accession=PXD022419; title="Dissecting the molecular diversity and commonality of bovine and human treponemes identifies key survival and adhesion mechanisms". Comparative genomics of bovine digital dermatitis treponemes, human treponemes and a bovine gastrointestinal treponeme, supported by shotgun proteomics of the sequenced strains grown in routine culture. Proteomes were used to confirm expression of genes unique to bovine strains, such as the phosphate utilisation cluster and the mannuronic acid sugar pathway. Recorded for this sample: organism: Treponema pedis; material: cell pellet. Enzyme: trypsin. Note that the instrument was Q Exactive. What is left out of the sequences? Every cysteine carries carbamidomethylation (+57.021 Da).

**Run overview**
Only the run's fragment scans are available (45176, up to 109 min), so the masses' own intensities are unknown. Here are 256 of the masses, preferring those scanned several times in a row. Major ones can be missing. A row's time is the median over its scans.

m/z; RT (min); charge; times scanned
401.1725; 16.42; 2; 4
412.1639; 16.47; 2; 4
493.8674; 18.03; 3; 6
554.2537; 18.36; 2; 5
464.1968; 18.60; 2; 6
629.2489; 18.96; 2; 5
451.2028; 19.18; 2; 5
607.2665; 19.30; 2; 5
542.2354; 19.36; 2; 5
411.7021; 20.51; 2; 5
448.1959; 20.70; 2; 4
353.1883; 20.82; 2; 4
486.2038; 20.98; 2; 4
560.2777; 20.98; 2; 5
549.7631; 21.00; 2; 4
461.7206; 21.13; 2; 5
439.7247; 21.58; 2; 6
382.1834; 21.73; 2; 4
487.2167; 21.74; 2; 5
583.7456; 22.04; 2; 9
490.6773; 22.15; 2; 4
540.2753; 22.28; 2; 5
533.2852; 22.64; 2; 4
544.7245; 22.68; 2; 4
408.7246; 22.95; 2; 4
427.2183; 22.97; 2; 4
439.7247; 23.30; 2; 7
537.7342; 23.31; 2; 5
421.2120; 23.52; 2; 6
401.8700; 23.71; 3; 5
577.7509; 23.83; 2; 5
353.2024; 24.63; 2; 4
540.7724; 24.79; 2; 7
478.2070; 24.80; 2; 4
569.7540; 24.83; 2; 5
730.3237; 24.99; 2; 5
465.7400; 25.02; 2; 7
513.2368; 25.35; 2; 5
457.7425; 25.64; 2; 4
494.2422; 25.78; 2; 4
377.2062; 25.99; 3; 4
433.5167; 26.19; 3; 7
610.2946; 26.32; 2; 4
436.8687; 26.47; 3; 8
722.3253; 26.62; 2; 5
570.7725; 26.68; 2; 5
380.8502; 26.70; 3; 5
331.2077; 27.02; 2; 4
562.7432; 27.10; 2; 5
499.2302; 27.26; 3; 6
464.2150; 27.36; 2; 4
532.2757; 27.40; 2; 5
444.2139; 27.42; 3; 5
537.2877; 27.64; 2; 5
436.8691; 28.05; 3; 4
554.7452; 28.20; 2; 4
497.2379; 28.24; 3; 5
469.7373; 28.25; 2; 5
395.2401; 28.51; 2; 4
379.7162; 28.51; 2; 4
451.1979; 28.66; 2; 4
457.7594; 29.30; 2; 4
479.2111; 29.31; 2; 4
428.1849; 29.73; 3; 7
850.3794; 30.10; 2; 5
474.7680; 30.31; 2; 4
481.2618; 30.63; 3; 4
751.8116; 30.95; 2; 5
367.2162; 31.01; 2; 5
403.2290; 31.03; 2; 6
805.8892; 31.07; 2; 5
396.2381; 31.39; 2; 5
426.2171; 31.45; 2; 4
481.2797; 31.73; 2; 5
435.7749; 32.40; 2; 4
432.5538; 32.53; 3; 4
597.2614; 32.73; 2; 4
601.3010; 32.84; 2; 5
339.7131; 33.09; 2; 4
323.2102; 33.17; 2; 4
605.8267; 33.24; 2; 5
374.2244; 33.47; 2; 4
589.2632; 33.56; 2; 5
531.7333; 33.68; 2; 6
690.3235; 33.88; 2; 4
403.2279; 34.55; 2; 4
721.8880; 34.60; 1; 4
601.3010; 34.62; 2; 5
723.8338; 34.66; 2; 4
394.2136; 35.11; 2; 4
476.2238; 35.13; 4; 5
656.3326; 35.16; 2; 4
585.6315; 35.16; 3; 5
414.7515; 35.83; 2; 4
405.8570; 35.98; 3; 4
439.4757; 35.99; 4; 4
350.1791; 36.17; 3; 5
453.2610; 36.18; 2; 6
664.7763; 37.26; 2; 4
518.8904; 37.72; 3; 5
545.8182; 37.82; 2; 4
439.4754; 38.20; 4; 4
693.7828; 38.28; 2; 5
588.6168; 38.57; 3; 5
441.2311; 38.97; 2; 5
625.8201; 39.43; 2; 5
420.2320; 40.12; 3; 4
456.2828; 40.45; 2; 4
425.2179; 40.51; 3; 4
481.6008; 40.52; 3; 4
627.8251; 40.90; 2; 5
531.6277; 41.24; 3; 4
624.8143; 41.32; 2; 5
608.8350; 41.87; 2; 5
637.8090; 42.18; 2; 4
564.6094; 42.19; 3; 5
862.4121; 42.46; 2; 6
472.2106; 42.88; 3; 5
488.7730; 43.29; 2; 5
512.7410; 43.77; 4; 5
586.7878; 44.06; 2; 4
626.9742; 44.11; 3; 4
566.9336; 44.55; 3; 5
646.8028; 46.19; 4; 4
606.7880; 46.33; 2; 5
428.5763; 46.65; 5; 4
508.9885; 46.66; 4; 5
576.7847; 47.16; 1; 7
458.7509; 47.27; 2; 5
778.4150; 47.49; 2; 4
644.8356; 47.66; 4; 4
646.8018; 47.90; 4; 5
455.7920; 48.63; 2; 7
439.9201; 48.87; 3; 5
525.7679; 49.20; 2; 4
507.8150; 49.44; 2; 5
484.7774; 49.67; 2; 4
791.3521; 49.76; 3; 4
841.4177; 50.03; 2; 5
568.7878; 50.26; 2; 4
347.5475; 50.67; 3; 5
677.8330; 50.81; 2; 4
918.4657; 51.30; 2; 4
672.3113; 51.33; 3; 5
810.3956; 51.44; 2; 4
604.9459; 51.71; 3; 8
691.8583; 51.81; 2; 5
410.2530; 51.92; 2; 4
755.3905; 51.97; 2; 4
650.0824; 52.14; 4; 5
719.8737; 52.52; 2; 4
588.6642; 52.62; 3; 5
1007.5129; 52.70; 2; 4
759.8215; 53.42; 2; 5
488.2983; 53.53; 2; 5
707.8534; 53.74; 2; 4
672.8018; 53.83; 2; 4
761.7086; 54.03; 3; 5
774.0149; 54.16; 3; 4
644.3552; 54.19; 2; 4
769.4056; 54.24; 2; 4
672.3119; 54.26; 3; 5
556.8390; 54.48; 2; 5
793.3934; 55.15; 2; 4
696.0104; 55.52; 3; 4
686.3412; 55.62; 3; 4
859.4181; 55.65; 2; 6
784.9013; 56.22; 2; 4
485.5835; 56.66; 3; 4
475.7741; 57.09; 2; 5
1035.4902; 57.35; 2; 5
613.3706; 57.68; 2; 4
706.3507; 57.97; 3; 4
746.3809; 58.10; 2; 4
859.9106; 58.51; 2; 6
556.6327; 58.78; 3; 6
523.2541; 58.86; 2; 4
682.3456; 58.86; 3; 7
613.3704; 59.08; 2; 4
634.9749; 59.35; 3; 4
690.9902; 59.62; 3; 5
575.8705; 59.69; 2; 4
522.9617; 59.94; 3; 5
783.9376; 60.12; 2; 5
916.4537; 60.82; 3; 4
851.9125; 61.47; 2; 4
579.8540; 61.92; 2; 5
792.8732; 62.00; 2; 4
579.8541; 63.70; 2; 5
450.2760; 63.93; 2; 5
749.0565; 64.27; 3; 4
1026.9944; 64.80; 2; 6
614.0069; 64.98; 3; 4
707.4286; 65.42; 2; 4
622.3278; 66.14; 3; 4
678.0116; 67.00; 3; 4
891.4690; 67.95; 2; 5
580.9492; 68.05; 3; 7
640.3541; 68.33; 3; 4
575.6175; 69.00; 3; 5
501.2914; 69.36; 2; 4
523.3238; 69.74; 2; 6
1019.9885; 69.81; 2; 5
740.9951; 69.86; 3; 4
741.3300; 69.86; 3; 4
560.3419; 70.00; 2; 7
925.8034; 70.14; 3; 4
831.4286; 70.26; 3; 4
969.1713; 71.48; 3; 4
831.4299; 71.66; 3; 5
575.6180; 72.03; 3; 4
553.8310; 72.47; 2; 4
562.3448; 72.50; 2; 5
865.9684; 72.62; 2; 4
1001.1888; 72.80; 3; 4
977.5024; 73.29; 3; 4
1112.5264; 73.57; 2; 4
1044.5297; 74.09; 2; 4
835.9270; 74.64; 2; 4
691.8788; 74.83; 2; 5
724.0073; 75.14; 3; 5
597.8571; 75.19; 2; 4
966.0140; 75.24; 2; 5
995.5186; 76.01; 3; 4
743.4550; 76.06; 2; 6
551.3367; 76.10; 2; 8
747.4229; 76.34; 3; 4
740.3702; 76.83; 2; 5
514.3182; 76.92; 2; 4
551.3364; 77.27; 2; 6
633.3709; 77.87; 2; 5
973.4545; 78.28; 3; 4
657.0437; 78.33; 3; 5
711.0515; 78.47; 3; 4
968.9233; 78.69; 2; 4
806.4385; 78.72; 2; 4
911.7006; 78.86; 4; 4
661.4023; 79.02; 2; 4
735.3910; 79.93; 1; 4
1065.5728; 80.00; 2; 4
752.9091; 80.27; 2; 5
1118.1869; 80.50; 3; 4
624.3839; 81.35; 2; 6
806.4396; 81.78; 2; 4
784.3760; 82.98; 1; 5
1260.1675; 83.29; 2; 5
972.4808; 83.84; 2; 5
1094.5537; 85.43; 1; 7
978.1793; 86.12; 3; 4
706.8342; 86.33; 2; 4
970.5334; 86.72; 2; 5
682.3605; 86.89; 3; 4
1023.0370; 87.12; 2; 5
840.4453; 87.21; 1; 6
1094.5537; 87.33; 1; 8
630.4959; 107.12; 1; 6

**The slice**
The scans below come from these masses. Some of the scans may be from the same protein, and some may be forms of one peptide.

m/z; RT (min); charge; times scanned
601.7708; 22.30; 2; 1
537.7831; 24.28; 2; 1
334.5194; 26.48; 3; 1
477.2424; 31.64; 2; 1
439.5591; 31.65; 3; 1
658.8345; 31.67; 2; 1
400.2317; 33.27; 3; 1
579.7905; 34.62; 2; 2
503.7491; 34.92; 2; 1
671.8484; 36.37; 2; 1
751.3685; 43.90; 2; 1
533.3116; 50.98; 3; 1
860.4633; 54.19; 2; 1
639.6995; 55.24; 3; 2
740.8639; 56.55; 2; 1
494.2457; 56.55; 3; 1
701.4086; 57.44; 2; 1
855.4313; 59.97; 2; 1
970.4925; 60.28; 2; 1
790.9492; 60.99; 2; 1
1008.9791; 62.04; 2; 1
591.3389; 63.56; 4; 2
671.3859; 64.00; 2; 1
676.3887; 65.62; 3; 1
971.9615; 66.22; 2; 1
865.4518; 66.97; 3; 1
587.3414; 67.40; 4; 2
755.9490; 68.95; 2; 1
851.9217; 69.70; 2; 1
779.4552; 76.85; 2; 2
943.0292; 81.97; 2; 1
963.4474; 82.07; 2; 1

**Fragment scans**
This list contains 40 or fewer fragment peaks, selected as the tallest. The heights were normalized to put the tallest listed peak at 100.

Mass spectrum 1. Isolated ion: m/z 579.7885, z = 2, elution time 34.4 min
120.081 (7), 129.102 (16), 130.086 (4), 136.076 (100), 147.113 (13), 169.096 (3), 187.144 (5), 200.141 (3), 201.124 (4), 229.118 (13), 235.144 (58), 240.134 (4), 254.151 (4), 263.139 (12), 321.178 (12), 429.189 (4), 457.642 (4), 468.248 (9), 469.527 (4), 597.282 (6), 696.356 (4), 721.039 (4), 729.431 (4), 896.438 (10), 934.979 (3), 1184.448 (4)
Peptide call: YVEAVEFSSK [99%]
Peak annotations: 136.08 imm. Y | 235.14 a2 | 129.10 y1-H2O | 229.12 internal VE | 147.11 y1 | 321.18 y3 | 263.14 b2 | 896.44 y8 | 468.25 y4 | 120.08 imm. F | 597.28 y5 | 696.36 y6 | 130.09 y1-NH3 | 201.12 internal VE-CO

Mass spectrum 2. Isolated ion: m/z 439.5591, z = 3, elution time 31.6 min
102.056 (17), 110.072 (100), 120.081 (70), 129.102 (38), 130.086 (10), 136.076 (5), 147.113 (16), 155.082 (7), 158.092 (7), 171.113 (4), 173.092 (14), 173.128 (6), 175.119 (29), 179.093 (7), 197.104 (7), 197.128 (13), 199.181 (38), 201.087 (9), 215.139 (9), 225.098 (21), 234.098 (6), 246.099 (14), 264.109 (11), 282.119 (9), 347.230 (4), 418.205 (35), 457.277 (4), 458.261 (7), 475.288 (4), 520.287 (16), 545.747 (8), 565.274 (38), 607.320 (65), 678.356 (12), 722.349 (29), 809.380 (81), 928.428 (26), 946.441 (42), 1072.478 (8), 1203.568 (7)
Peptide call: IIGSHSDSPTFR [99%]
Peak annotations: 110.07 imm. H | 809.38 y7 | 120.08 imm. F | 607.32 y5 | 946.44 y8 | 199.18 a2 | 722.35 y6 | 175.12 y1 | 928.43 y8-H2O | 225.10 internal SH | 520.29 y4 | 264.11 internal GSH-H2O | 282.12 internal GSH | 1072.48 y10-H2O | 545.75 y10²⁺ | 1203.57 y11 | 197.10 internal SH-CO | 158.09 y1-NH3 | 171.11 internal IG

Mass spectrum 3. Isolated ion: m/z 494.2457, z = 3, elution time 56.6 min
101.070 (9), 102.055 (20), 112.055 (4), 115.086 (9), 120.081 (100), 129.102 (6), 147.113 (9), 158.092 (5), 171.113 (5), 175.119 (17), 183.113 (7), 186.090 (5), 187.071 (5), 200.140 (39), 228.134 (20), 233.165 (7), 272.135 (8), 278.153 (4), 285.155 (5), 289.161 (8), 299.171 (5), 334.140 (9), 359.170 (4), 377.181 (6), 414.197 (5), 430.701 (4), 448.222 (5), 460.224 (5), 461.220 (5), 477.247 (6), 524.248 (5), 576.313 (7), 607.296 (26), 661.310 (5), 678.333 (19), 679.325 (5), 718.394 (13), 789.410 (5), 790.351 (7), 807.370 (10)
Peptide call: NLGEFLEANGFNR [99%]
Peak annotations: 120.08 imm. F | 200.14 a2 | 607.30 y5 | 228.13 b2 | 102.06 imm. E | 678.33 y6 | 175.12 y1 | 807.37 y7 | 334.14 internal GEF | 289.16 y2 | 272.14 y2-NH3 | 790.35 y7-NH3 | 285.16 b3 | 158.09 y1-NH3 | 414.20 b4 | 171.11 internal LG | 661.31 y6-NH3 | 187.07 internal GE
Likely also present: FTQFAVAAAVQAMK, charge 3, m/z 494.93; its peaks: 147.11 y1 | 278.15 y2 | 377.18 b3 | 477.25 y4 | 524.25 b4 | 576.31 y5 | 718.39 y7

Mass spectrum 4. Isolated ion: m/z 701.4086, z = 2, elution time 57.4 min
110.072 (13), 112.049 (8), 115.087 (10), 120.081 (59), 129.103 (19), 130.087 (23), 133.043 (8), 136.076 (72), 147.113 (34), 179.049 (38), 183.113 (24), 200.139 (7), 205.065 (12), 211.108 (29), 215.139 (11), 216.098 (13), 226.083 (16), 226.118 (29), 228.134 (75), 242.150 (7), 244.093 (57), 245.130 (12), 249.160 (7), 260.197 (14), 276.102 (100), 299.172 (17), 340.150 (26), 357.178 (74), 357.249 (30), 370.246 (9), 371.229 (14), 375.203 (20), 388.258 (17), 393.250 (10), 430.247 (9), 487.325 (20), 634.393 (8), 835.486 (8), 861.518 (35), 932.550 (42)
Peptide call: INELAGGLFVQIK [99%]
Peak annotations: 228.13 b2 | 357.18 b3 | 120.08 imm. F | 244.09 internal NE | 932.55 y9 | 861.52 y8 | 147.11 y1 | 211.11 b2-NH3 | 340.15 b3-NH3 | 130.09 y1-NH3 | 375.20 internal FVQ | 487.33 y4 | 129.10 y1-H2O | 388.26 y3 | 299.17 internal LAGG | 226.08 internal NE-H2O | 260.20 y2 | 371.23 y3-NH3 | 216.10 internal NE-CO | 370.25 y3-H2O | 634.39 y5 | 200.14 a2 | 242.15 internal QI

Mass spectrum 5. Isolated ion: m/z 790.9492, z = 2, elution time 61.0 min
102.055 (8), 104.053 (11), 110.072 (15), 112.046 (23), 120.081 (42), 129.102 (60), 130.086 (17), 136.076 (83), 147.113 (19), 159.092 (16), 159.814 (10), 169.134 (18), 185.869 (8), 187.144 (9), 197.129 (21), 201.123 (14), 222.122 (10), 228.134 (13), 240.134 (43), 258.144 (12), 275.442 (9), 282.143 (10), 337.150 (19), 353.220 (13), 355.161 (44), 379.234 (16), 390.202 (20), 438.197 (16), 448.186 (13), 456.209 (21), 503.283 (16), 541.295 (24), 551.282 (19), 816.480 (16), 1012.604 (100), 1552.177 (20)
Peptide call: [Gln->pyro-Glu]-QKDTLPVLSIINEK [99%]
Peak annotations: 1012.60 y9 | 129.10 y1-H2O | 355.16 b3 | 240.13 b2 | 197.13 internal PV | 456.21 b4 | 390.20 y3 | 551.28 b5-H2O | 337.15 b3-H2O | 147.11 y1 | 169.13 internal PV-CO | 130.09 y1-NH3 | 816.48 y7 | 438.20 b4-H2O | 503.28 y4 | 201.12 internal LS | 228.13 internal IN | 258.14 y2-H2O | 222.12 b2-H2O | 102.06 imm. E

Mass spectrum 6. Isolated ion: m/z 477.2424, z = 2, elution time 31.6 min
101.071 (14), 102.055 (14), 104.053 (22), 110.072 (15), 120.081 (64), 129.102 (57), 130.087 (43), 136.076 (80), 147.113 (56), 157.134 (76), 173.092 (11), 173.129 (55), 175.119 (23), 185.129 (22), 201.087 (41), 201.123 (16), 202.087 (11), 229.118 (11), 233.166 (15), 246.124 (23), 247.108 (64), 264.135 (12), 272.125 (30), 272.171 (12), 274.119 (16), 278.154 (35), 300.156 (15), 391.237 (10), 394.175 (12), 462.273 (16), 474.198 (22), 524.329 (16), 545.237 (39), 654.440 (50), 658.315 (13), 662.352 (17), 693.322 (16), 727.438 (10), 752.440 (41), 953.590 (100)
Peptide call: QYAEALMK [99%]
Peak annotations: 136.08 imm. Y | 129.10 y1-H2O | 147.11 y1 | 130.09 y1-NH3 | 545.24 b5-H2O | 278.15 y2 | 272.13 internal AEA | 474.20 b4-H2O | 104.05 imm. M | 662.35 y6 | 274.12 b2-H2O | 462.27 y4 | 101.07 a1 | 102.06 imm. E | 658.32 b6-H2O | 264.14 a2 | 391.24 y3

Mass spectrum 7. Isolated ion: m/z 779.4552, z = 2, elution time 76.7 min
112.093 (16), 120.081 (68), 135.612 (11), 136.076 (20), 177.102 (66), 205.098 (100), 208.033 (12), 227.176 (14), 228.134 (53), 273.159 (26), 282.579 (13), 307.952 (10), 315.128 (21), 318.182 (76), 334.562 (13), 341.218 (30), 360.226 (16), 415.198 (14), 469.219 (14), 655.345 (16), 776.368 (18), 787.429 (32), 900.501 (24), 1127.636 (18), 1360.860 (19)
Peptide call: GFLLNLIAENLNVK [90%]
Peak annotations: 205.10 b2 | 318.18 b3 | 120.08 imm. F | 177.10 a2 | 228.13 internal LN | 787.43 y7 | 341.22 internal LLN | 900.50 y8 | 315.13 internal AEN | 1127.64 y10 | 360.23 y3 | 227.18 internal LL

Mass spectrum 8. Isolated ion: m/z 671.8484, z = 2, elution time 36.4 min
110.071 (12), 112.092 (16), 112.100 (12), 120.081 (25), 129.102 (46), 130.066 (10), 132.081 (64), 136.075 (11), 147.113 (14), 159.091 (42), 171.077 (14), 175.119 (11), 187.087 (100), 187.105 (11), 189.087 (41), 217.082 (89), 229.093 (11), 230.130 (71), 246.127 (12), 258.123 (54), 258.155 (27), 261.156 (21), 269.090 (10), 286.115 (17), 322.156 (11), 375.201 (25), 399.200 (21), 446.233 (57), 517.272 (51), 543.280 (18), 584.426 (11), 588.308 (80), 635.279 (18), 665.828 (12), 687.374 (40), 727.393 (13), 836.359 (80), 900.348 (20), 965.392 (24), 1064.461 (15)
Peptide call: AWNGNLVAAANNK [99%]
Peak annotations: 588.31 y6 | 230.13 a2 | 446.23 y4 | 258.12 b2 | 517.27 y5 | 129.10 y1-H2O | 159.09 imm. W | 687.37 y7 | 375.20 y3 | 399.20 internal NGNL | 261.16 y2 | 543.28 y11²⁺ | 286.12 internal NGN | 147.11 y1

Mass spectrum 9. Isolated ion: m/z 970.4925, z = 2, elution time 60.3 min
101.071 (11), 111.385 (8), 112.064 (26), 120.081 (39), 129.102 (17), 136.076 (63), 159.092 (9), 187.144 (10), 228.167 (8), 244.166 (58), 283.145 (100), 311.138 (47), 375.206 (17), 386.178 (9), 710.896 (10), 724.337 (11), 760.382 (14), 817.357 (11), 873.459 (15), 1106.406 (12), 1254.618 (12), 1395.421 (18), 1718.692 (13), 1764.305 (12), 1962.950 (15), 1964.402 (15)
Peptide call: YFITNNGSAVIAWQMPK [90%]
Peak annotations: 283.15 a2 | 136.08 imm. Y | 244.17 y2 | 311.14 b2 | 120.08 imm. F | 129.10 y1-H2O | 375.21 y3 | 873.46 y7 | 760.38 y6 | 101.07 imm. Q | 159.09 imm. W

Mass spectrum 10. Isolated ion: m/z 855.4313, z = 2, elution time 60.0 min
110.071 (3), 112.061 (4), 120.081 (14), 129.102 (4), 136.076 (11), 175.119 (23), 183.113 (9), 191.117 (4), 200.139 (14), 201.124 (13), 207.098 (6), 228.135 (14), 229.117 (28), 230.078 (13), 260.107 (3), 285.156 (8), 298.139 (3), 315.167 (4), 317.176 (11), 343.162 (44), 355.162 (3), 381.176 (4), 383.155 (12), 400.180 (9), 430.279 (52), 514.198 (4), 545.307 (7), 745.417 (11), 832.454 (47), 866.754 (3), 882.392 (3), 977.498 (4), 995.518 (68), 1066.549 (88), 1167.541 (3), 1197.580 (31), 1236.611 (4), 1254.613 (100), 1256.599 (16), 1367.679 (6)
Peptide call: IDNLGMAYSSIDALAR [99%]
Peak annotations: 1254.61 y12 | 1066.55 y10 | 995.52 y9 | 430.28 y4 | 832.45 y8 | 343.16 b3 | 1197.58 y11 | 229.12 b2 | 175.12 y1 | 200.14 internal NL-CO | 228.14 internal NL | 230.08 internal DN | 201.12 a2 | 745.42 y7 | 136.08 imm. Y | 400.18 internal DNLG | 285.16 internal NLG | 545.31 y5 | 1367.68 y13 | 977.50 y9-H2O | 315.17 a3 | 1236.61 y12-H2O | 260.11 internal GMA

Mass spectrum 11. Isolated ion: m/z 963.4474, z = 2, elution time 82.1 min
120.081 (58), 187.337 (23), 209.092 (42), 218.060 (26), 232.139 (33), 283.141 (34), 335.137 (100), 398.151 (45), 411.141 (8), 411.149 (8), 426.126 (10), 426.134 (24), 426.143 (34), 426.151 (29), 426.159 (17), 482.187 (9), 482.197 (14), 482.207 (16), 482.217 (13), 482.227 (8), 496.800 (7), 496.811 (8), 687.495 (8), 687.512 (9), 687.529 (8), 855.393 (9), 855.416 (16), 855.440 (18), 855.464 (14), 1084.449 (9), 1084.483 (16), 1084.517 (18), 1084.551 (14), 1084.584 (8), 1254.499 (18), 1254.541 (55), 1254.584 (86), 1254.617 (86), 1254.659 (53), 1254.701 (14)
Peptide call: [Gln->pyro-Glu]-QPGCFVGLNDEFFSIGR [90%]
Peak annotations: 1254.62 y11 | 120.08 imm. F | 398.15 a4 | 209.09 b2 | 426.14 b4 | 232.14 y2 | 855.44 y7 | 1084.52 y9

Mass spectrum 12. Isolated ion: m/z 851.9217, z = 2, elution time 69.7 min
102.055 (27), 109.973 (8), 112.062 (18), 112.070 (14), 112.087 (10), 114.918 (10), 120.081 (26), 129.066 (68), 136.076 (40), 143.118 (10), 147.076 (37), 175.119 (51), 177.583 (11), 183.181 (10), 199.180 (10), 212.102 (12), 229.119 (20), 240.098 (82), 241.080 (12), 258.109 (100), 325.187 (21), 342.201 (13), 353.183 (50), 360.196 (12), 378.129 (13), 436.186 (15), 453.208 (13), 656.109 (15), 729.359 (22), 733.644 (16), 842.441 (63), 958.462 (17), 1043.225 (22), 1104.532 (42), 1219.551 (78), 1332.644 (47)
Peptide call: EQILDFDLYLYDR [99%]
Peak annotations: 258.11 b2 | 240.10 b2-H2O | 1219.55 y9 | 842.44 y6 | 175.12 y1 | 353.18 b3-H2O | 1332.64 y10 | 1104.53 y8 | 136.08 imm. Y | 102.06 a1 | 120.08 imm. F | 729.36 y5 | 229.12 internal LD | 436.19 y3-NH3 | 378.13 internal DFD | 342.20 internal ILD | 453.21 y3 | 241.08 b2-NH3 | 112.09 imm. R-NH3

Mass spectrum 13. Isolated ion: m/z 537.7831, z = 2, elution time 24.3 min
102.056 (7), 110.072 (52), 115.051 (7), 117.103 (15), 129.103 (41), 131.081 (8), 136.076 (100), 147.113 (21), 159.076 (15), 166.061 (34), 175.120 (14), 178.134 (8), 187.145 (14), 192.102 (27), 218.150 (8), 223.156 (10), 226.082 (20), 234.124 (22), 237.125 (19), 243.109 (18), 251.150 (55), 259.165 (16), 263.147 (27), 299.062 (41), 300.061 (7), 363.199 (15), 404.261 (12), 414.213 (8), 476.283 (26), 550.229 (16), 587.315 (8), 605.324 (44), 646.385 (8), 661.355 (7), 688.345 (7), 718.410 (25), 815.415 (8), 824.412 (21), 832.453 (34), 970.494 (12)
Peptide call: NQNIEITSR [99%]
Peak annotations: 605.32 y5 | 832.45 y7 | 476.28 y4 | 718.41 y6 | 226.08 b2-NH3 | 243.11 b2 | 363.20 y3 | 175.12 y1 | 587.32 y5-H2O | 102.06 imm. E

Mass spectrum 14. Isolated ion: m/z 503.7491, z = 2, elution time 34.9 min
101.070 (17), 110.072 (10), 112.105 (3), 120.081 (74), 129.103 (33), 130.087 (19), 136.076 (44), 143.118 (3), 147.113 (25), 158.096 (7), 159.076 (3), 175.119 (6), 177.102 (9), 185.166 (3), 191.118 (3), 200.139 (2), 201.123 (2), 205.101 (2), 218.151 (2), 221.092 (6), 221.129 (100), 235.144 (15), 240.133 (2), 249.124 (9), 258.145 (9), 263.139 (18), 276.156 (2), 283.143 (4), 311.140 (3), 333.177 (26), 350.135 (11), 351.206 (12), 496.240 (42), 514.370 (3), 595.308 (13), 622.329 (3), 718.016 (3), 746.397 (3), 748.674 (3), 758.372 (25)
Peptide call: TFYVYGEK [99%]
Peak annotations: 221.13 a2 | 120.08 imm. F | 136.08 imm. Y | 496.24 y4 | 129.10 y1-H2O | 333.18 y3 | 758.37 y6 | 147.11 y1 | 130.09 y1-NH3 | 263.14 internal YV | 235.14 internal YV-CO | 595.31 y5 | 350.14 internal YGE | 249.12 b2 | 258.15 y2-H2O | 221.09 internal YG | 283.14 internal FY-CO | 311.14 internal FY | 276.16 y2

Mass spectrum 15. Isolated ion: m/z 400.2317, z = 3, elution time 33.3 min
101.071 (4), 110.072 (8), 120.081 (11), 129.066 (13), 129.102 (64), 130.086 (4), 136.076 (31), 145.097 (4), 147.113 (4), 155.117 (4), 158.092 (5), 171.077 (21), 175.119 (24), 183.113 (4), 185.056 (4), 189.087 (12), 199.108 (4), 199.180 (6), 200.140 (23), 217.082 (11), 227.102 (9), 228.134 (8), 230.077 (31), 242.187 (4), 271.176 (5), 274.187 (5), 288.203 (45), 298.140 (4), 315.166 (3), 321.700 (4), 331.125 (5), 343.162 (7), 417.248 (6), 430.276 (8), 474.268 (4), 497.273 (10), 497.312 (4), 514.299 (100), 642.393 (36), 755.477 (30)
Peptide call: TDNLLKPEIR [99%]
Peak annotations: 514.30 y4 | 288.20 y2 | 642.39 y5 | 230.08 internal DN | 755.48 y6 | 175.12 y1 | 200.14 internal NL-CO | 189.09 a2 | 217.08 b2 | 497.27 y4-NH3 | 227.10 internal PE | 228.13 internal NL | 343.16 internal DNL | 417.25 y3 | 271.18 y2-NH3 | 331.13 b3 | 158.09 y1-NH3 | 321.70 y5²⁺ | 199.11 internal PE-CO | 242.19 internal LK

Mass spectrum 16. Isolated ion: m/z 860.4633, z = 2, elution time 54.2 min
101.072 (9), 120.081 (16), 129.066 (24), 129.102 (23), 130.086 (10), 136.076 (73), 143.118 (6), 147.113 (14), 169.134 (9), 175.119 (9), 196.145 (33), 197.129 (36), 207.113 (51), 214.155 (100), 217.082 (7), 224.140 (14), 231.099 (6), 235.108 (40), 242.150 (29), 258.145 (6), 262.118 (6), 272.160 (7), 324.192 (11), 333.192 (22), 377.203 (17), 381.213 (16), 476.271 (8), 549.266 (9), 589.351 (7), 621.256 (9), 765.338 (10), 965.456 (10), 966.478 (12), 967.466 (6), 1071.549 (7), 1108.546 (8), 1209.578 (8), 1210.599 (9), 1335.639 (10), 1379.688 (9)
Peptide call: QIVGLTEENFIVTEK [99%]
Peak annotations: 214.16 a2 | 242.15 b2 | 129.10 y1-H2O | 377.20 y3 | 120.08 imm. F | 381.21 b4-NH3 | 224.14 b2-H2O | 147.11 y1 | 966.48 b9-H2O | 324.19 b3-NH3 | 130.09 y1-NH3 | 101.07 a1 | 1379.69 y12 | 476.27 y4 | 1108.55 y9 | 1209.58 y10 | 589.35 y5 | 272.16 internal GLT | 262.12 internal NF | 967.47 b9-NH3 | 231.10 internal TE | 258.15 y2-H2O

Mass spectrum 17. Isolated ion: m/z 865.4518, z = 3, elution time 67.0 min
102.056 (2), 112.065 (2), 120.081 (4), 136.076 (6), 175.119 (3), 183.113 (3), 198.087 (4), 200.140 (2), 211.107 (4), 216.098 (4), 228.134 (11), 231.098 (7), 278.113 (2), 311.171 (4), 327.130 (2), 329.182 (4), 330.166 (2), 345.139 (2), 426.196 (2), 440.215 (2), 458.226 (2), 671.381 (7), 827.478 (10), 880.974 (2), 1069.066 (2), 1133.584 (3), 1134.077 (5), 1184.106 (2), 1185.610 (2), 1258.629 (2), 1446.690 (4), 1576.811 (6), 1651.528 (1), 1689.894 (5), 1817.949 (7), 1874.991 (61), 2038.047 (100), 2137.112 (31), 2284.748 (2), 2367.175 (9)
Peptide call: LNTEVYGGAILSTWFDRPLSAAGR [99%]
Peak annotations: 2038.05 y19 | 1874.99 y18 | 2137.11 y20 | 228.13 b2 | 827.48 y8 | 671.38 y7 | 231.10 internal TE | 1817.95 y17 | 136.08 imm. Y | 1576.81 y14 | 1134.08 y21²⁺ iso1 | 1689.89 y15 | 329.18 b3 | 311.17 b3-H2O | 216.10 internal NT | 120.08 imm. F | 211.11 b2-NH3 | 198.09 internal NT-H2O | 175.12 y1 | 1133.58 y21²⁺ | 440.22 b4-H2O | 330.17 internal TEV | 200.14 a2 | 327.13 internal NTE-H2O | 278.11 internal YGG | 1184.11 y22²⁺ | 345.14 internal NTE | 102.06 imm. E | 1258.63 y11-NH3 | 458.23 b4 | 880.97 y16²⁺ | 1069.07 y20²⁺

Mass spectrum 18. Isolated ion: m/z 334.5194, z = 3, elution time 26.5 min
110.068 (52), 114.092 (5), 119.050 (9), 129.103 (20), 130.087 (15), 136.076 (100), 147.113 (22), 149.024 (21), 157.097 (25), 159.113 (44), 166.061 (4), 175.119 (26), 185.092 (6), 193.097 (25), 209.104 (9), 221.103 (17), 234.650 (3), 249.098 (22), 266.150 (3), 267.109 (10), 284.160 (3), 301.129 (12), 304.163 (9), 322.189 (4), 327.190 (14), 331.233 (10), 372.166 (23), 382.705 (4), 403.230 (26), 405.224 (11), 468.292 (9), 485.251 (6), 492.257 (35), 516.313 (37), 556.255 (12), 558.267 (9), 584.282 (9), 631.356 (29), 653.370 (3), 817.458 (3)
Peptide call: SPSVYHAIK [99%]
Peak annotations: 136.08 imm. Y | 631.36 y5 | 157.10 a2 | 372.17 internal YHA | 147.11 y1 | 129.10 y1-H2O | 130.09 y1-NH3 | 331.23 y3 | 584.28 internal PSVYH | 468.29 y4 | 485.25 internal YHAI | 185.09 b2 | 322.19 internal HAI | 266.15 internal PSV-H2O | 284.16 internal PSV | 817.46 y7 | 234.65 y4²⁺

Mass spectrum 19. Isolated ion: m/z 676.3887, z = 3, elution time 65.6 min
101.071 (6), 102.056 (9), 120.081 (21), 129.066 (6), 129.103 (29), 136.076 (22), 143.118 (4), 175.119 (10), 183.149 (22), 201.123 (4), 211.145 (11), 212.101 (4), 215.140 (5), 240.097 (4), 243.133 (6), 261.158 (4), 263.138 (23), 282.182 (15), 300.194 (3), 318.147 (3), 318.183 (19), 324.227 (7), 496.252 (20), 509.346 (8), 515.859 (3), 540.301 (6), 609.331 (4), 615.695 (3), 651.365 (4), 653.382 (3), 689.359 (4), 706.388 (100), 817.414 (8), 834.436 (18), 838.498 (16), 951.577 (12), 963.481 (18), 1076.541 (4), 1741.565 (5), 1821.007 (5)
Peptide call: GLKPIITDLLEQPIGTYR [99%]
Peak annotations: 706.39 y6 | 183.15 internal PI-CO | 136.08 imm. Y | 496.25 y4 | 834.44 y7 | 963.48 y8 | 838.50 b8 | 282.18 b3-NH3 | 951.58 b9 | 211.15 internal PI | 175.12 y1 | 102.06 imm. E | 509.35 b5 | 817.41 y7-NH3 | 324.23 internal PII | 101.07 imm. Q | 540.30 internal PIITD | 243.13 internal LE | 609.33 y5 | 689.36 y6-NH3 | 143.12 a2 | 653.38 internal PIITDL

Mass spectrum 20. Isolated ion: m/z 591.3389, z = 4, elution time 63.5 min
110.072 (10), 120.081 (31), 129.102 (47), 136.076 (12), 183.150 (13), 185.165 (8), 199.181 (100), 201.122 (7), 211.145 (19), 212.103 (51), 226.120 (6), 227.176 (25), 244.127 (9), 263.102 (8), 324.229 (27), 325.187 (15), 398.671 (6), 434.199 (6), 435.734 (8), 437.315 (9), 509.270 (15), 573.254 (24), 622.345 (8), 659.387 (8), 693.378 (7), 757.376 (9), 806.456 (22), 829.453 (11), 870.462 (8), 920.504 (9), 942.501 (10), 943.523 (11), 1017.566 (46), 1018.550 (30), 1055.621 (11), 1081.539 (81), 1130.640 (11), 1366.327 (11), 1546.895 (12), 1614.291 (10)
Peptide call: LIDFDKPILIIPNLAIHM[Oxidation]NR [90%]
Peak annotations: 199.18 a2 | 1081.54 y9 | 212.10 internal PN | 120.08 imm. F | 324.23 internal PIL | 227.18 b2 | 573.25 y4 | 211.15 internal PI | 325.19 internal IPN | 183.15 internal PI-CO | 829.45 b7 | 1130.64 y10-CH4SO | 1055.62 b9 | 110.07 imm. H | 920.50 y8-CH4SO | 437.32 internal PILI | 244.13 internal DK | 757.38 y6 | 622.35 y5-CH4SO | 263.10 internal DF | 870.46 y7 | 435.73 y7²⁺ | 693.38 y6-CH4SO

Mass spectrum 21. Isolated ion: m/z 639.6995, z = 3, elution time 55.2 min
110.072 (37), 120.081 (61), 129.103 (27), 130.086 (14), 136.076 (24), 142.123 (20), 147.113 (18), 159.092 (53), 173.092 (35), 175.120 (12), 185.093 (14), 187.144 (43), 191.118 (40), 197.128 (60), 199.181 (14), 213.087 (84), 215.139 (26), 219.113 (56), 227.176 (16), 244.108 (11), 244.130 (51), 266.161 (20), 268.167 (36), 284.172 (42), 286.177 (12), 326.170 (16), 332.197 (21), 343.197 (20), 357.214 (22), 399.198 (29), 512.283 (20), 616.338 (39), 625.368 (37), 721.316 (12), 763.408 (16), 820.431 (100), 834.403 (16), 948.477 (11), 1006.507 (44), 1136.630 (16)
Peptide call: ITAAVPDINGNLLLIDHK [99%]
Peak annotations: 197.13 b2-H2O | 244.13 internal TAA | 187.14 a2 | 284.17 y2 | 110.07 imm. H | 625.37 y5 | 268.17 b3-H2O | 399.20 y3 | 129.10 y1-H2O | 215.14 b2 | 357.21 b4 | 266.16 y2-H2O | 343.20 internal TAAV | 512.28 y4 | 147.11 y1 | 326.17 internal PDI | 130.09 y1-NH3 | 286.18 b3
Likely also present: DGVWGFASSPVR, charge 2, m/z 639.32; its peaks: 175.12 y1 | 616.34 y6 | 763.41 y7 | 820.43 y8 | 1006.51 y9

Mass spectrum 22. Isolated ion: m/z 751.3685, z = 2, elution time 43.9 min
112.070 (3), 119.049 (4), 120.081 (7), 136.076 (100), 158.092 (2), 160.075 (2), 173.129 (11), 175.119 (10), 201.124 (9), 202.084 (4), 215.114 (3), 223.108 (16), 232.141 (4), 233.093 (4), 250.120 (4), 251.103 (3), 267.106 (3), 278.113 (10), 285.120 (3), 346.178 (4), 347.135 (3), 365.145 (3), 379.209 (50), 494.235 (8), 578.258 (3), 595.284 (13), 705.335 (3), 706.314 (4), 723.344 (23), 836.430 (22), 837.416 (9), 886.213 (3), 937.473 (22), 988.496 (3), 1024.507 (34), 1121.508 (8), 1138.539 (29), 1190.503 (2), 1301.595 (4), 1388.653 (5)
Peptide call: LSYNSTLQTDFGR [99%]
Peak annotations: 136.08 imm. Y | 379.21 y3 | 1024.51 y9 | 1138.54 y10 | 723.34 y6 | 836.43 y7 | 937.47 y8 | 223.11 internal SY-CO | 595.28 y5 | 173.13 a2 | 278.11 internal YN | 175.12 y1 | 201.12 b2 | 494.24 y4 | 120.08 imm. F | 1388.65 y12 | 202.08 internal NS | 232.14 y2 | 250.12 internal YN-CO | 233.09 internal SY-H2O | 706.31 y6-NH3 | 346.18 b3-H2O | 215.11 y2-NH3 | 365.15 internal SYN | 251.10 internal SY | 347.14 internal SYN-H2O | 705.34 y6-H2O | 578.26 y5-NH3 | 158.09 y1-NH3

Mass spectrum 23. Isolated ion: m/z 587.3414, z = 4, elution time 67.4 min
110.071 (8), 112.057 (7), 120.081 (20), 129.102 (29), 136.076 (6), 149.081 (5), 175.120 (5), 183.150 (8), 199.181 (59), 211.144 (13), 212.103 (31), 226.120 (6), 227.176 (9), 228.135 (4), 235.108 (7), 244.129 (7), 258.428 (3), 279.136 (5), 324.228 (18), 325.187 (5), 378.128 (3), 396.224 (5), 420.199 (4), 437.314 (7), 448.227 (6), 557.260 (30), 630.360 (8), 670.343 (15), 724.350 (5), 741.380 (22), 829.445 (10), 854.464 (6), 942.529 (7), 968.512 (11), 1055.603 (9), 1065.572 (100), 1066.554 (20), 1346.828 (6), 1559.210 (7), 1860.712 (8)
Compared with scan 20, the neutral mass is about 15.99 Da lighter. Recurring here: that scan's b2, b7 and b9. Moved by the same mass: that scan's y4 to 557.26, y6 to 741.38, y7 to 854.46, y9 to 1065.57.
Peptide call: LIDFDKPILIIPNLAIHMNR [99%]
Peak annotations: 1065.57 y9 | 199.18 a2 | 212.10 internal PN | 557.26 y4 | 741.38 y6 | 120.08 imm. F | 324.23 internal PIL | 670.34 y5 | 211.14 internal PI | 968.51 y8 | 829.45 b7 | 227.18 b2 | 1055.60 b9 | 110.07 imm. H | 183.15 internal PI-CO | 942.53 b8 | 244.13 internal DK | 437.31 internal PILI | 854.46 y7 | 724.35 y6-NH3 | 396.22 internal PNLA | 175.12 y1 | 325.19 internal IPN | 279.14 y4²⁺ | 420.20 y3 | 228.14 internal NL | 378.13 internal DFD

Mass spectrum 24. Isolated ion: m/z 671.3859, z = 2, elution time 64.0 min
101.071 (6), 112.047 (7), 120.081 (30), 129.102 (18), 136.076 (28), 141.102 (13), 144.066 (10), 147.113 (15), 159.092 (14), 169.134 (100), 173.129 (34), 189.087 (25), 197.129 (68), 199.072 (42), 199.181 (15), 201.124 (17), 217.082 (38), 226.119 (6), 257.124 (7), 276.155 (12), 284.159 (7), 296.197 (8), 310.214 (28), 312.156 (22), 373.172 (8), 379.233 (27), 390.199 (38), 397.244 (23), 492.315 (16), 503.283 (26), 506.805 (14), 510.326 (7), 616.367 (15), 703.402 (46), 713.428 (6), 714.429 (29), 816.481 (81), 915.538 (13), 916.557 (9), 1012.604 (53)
Against scan 5, this peptide measures about 239.13 Da lighter. Recurring here: scan 5's y1, y3, y4, y7 and y9. Moved by the same mass: scan 5's b4 to 217.08 (b2 here).
Peptide call: DTLPVLSIINEK [99%]
Peak annotations: 169.13 internal PV-CO | 816.48 y7 | 197.13 internal PV | 1012.60 y9 | 703.40 y6 | 199.07 b2-H2O | 390.20 y3 | 217.08 b2 | 173.13 internal LS-CO | 310.21 internal LPV | 503.28 y4 | 189.09 a2 | 397.24 internal PVLS | 312.16 b3-H2O | 129.10 y1-H2O | 201.12 internal LS | 147.11 y1 | 616.37 y5 | 506.81 y9²⁺ | 276.16 y2 | 373.17 y3-NH3 | 510.33 internal PVLSI

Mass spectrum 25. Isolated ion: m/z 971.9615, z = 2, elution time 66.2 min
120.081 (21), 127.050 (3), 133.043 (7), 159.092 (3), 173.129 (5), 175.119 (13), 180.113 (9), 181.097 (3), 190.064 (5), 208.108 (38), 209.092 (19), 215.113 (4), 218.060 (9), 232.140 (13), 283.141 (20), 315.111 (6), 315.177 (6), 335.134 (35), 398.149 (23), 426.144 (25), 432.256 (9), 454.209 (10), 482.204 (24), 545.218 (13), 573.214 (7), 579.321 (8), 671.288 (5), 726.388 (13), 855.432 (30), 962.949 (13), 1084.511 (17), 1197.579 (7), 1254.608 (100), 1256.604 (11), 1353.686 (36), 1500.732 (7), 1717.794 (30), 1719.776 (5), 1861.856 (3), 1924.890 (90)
Against scan 11, this peptide measures about 17.03 Da heavier. Shared peaks include that scan's y2, y7, y9 and y11.
Peptide call: QPGCFVGLNDEFFSIGR [99%]
Peak annotations: 1254.61 y11 | 208.11 b2-H2O | 1353.69 y12 | 1717.79 y15 | 855.43 y7 | 426.14 b4-NH3 | 120.08 imm. F | 283.14 b3 | 209.09 b2-NH3 | 1084.51 y9 | 175.12 y1 | 962.95 precursor-H2O²⁺ | 232.14 y2 | 726.39 y6 | 218.06 internal GC | 432.26 y4 | 579.32 y5 | 1500.73 y13 | 133.04 imm. C(cam) | 1197.58 y10 | 573.21 b5-NH3 | 315.11 internal PGC | 190.06 internal GC-CO | 671.29 b6-H2O | 215.11 y2-NH3

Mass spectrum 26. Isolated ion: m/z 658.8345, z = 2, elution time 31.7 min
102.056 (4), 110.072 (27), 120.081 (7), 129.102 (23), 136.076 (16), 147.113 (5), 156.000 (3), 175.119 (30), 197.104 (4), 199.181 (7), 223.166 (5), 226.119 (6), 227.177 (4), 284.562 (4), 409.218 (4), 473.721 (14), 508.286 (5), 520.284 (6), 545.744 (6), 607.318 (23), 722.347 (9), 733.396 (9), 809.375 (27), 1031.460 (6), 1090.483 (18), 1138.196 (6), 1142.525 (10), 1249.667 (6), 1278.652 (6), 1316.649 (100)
Same neutral mass as scan 2, in a different charge state and at about the same time. Recurring here: scan 2's y1, y4, y5, y6, y7 and y10²⁺.
Peptide call: IIGSHSDSPTFR [99%]
Peak annotations: 1316.65 precursor | 175.12 y1 | 110.07 imm. H | 809.38 y7 | 607.32 y5 | 1090.48 y10 | 473.72 y8²⁺ | 1142.53 b11 | 722.35 y6 | 120.08 imm. F | 199.18 a2 | 520.28 y4 | 545.74 y10²⁺ | 508.29 b5 | 227.18 b2

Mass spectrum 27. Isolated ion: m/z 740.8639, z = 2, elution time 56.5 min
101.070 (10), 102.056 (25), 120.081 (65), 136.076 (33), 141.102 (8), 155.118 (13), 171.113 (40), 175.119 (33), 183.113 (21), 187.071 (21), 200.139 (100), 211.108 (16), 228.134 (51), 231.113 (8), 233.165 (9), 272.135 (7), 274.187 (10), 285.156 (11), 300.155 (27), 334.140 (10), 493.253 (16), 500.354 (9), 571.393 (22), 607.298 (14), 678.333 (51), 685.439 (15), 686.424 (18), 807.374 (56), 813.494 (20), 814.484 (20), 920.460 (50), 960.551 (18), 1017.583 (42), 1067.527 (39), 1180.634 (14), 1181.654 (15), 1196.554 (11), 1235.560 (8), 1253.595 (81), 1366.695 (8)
The same neutral mass as scan 3, at another charge and at about the same time. The peaks in common include scan 3's b2, b3, y1, y5, y6 and y7.
Peptide call: NLGEFLEANGFNR [99%]
Peak annotations: 200.14 a2 | 1253.60 y11 | 120.08 imm. F | 807.37 y7 | 228.13 b2 | 678.33 y6 | 920.46 y8 | 1067.53 y9 | 175.12 y1 | 102.06 imm. E | 187.07 internal GE | 211.11 b2-NH3 | 493.25 y4 | 607.30 y5 | 285.16 b3 | 334.14 internal GEF | 272.14 y2-NH3
Likely also present: LGEYGFQNALIVR, charge 2, m/z 740.40; its peaks: 171.11 b2 | 274.19 y2 | 300.16 b3 | 500.35 y4 | 571.39 y5 | 685.44 y6 | 813.49 y7 | 1017.58 y9

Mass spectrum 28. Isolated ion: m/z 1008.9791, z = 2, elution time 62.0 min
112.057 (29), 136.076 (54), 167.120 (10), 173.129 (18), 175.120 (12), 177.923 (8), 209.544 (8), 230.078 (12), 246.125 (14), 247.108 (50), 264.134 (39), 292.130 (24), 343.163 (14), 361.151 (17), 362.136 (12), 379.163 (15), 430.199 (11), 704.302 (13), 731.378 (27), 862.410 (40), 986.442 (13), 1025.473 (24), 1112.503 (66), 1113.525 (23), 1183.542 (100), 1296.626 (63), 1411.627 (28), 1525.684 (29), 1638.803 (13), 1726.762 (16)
Peptide call: QYSLNDLASYMTNNNIR [99%]
Peak annotations: 1183.54 y10 | 1112.50 y9 | 1296.63 y11 | 136.08 imm. Y | 862.41 y7 | 264.13 a2 | 1525.68 y13 | 1411.63 y12 | 731.38 y6 | 1025.47 y8 | 292.13 b2 | 361.15 b3-H2O | 379.16 b3 | 1638.80 y14 | 704.30 b6-NH3 | 175.12 y1 | 362.14 b3-NH3

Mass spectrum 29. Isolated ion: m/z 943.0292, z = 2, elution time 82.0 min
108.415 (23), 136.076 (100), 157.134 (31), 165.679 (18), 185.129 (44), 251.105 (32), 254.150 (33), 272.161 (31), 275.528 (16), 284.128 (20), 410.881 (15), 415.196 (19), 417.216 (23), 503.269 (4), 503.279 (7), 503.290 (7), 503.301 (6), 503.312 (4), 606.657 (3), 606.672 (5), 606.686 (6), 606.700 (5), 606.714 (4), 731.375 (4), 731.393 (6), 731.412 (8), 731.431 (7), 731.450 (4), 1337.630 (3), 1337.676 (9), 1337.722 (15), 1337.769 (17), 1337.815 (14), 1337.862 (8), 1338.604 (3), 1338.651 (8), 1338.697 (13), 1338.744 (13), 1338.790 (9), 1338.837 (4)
Peptide call: ALSYLPGEPLILDWLGK [90%]
Peak annotations: 136.08 imm. Y | 185.13 b2 | 254.15 b3-H2O | 251.11 internal SY | 157.13 a2 | 272.16 b3 | 417.22 b4-H2O | 284.13 internal PGE | 1337.77 y12 | 731.41 y6 | 503.30 y4

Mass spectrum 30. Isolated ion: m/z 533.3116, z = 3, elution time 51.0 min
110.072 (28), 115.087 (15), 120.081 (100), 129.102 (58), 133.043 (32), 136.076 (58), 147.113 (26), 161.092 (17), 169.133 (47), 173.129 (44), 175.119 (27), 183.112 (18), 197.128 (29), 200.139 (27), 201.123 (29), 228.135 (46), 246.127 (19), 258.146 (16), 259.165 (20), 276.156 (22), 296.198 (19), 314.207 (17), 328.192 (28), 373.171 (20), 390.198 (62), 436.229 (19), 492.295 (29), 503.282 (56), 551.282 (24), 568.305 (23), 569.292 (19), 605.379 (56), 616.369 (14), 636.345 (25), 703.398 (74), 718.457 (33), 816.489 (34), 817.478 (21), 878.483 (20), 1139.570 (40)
Relative to scan 5, the neutral mass is about 17.03 Da heavier. Recurring here: scan 5's y1, y3, y4 and y7.
Peptide call: QKDTLPVLSIINEK [99%]
Peak annotations: 703.40 y6 | 390.20 y3 | 129.10 y1-H2O | 503.28 y4 | 816.49 y7 | 147.11 y1 | 568.31 b5-H2O | 276.16 y2 | 373.17 y3-NH3 | 296.20 internal LSI-H2O | 569.29 b5-NH3 | 314.21 internal LSI | 258.15 y2-H2O | 616.37 y5

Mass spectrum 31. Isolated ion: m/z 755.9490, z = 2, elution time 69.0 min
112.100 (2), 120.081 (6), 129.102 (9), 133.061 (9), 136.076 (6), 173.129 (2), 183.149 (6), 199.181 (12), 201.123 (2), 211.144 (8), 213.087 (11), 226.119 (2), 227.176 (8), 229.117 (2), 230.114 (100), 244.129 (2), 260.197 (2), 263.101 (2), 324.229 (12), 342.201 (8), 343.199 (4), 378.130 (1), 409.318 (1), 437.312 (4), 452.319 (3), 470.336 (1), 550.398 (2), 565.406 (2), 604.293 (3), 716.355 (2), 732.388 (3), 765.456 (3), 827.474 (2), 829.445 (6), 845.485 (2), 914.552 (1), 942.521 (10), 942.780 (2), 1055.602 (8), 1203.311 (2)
Against scan 23, the neutral mass is about 835.45 Da lighter. The peaks in common include scan 23's b2, b7, b8 and b9. Shifted by that mass: that scan's y8 to 133.06 (y1 here), y9 to 230.11 (y2 here).
Peptide call: LIDFDKPILIIPN [99%]
Peak annotations: 230.11 y2 | 199.18 a2 | 324.23 internal PIL | 213.09 y2-NH3 | 942.52 b8 | 133.06 y1 | 1055.60 b9 | 211.14 internal PI | 227.18 b2 | 342.20 b3 | 120.08 imm. F | 183.15 internal PI-CO | 829.45 b7 | 437.31 internal PILI | 343.20 y3 | 732.39 b6 | 452.32 internal KPIL | 604.29 b5 | 244.13 internal DK | 550.40 internal PILII | 201.12 internal ID-CO | 229.12 internal ID | 263.10 internal DF | 378.13 internal DFD

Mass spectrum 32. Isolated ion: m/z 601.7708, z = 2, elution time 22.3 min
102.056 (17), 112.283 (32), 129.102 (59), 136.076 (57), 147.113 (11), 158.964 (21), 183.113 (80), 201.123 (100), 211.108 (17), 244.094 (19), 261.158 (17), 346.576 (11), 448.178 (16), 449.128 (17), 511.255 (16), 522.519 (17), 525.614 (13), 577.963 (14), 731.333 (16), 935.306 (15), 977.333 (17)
Peptide call: EVNEGYSYNK [90%]
Peak annotations: 201.12 a2 | 129.10 y1-H2O | 136.08 imm. Y | 244.09 internal NE | 261.16 y2 | 102.06 a1 | 211.11 b2-H2O | 511.26 y4 | 731.33 y6 | 147.11 y1

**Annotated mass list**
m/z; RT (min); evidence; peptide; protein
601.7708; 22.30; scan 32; EVNEGYSYNK; M18 family aminopeptidase (S6A870)
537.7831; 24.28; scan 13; NQNIEITSR; NHL repeat-containing protein (S5ZVR2)
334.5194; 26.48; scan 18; SPSVYHAIK; M18 family aminopeptidase (S6A870)
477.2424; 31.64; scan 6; QYAEALMK; M18 family aminopeptidase (S6A870)
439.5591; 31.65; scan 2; IIGSHSDSPTFR; M18 family aminopeptidase (S6A870)
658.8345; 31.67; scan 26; IIGSHSDSPTFR; M18 family aminopeptidase (S6A870)
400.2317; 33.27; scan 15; TDNLLKPEIR; M18 family aminopeptidase (S6A870)
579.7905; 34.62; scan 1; YVEAVEFSSK; NHL repeat-containing protein (S5ZVR2)
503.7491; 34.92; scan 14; TFYVYGEK; NHL repeat-containing protein (S5ZVR2)
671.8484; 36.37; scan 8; AWNGNLVAAANNK; NHL repeat-containing protein (S5ZVR2)
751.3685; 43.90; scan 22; LSYNSTLQTDFGR; NHL repeat-containing protein (S5ZVR2)
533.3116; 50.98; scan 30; QKDTLPVLSIINEK; M18 family aminopeptidase (S6A870)
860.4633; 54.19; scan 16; QIVGLTEENFIVTEK; NHL repeat-containing protein (S5ZVR2)
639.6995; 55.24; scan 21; ITAAVPDINGNLLLIDHK; NHL repeat-containing protein (S5ZVR2)
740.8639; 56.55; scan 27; NLGEFLEANGFNR; M18 family aminopeptidase (S6A870)
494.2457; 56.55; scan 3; NLGEFLEANGFNR; M18 family aminopeptidase (S6A870)
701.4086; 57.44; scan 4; INELAGGLFVQIK; NHL repeat-containing protein (S5ZVR2)
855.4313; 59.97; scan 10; IDNLGMAYSSIDALAR; M18 family aminopeptidase (S6A870)
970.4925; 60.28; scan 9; YFITNNGSAVIAWQMPK; M18 family aminopeptidase (S6A870)
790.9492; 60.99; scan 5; [Gln->pyro-Glu]-QKDTLPVLSIINEK; M18 family aminopeptidase (S6A870)
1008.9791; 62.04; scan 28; QYSLNDLASYMTNNNIR; NHL repeat-containing protein (S5ZVR2)
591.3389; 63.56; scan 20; LIDFDKPILIIPNLAIHM[Oxidation]NR; M18 family aminopeptidase (S6A870)
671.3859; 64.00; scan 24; DTLPVLSIINEK; M18 family aminopeptidase (S6A870)
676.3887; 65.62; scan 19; GLKPIITDLLEQPIGTYR; NHL repeat-containing protein (S5ZVR2)
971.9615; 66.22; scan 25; QPGCFVGLNDEFFSIGR; M18 family aminopeptidase (S6A870)
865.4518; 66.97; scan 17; LNTEVYGGAILSTWFDRPLSAAGR; M18 family aminopeptidase (S6A870)
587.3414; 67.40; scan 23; LIDFDKPILIIPNLAIHMNR; M18 family aminopeptidase (S6A870)
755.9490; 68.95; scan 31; LIDFDKPILIIPN; M18 family aminopeptidase (S6A870)
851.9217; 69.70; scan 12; EQILDFDLYLYDR; M18 family aminopeptidase (S6A870)
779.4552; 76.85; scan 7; GFLLNLIAENLNVK; M18 family aminopeptidase (S6A870)
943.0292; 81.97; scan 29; ALSYLPGEPLILDWLGK; NHL repeat-containing protein (S5ZVR2)
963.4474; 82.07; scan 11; [Gln->pyro-Glu]-QPGCFVGLNDEFFSIGR; M18 family aminopeptidase (S6A870)

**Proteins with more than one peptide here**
- Scans 1, 4, 8, 13, 14, 16, 19, 21, 22, 28 and 29: 11 peptides of NHL repeat-containing protein (TPE_1926, S5ZVR2, Treponema pedis). These scans cover residues 73-89, 140-149, 344-356, 380-419, 442-456, 583-599 and 625-663 of its 690 residues.
- Scans 2, 3, 5, 6, 7, 9, 10, 11, 12, 15, 17, 18, 20, 23, 24, 25, 26, 27, 30, 31 and 32: 16 peptides of M18 family aminopeptidase (TPE_0818, S6A870, Treponema pedis). These scans cover residues 4-11, 16-37, 52-68, 78-89, 105-128, 133-186, 191-204 and 206-251 of its 432 residues.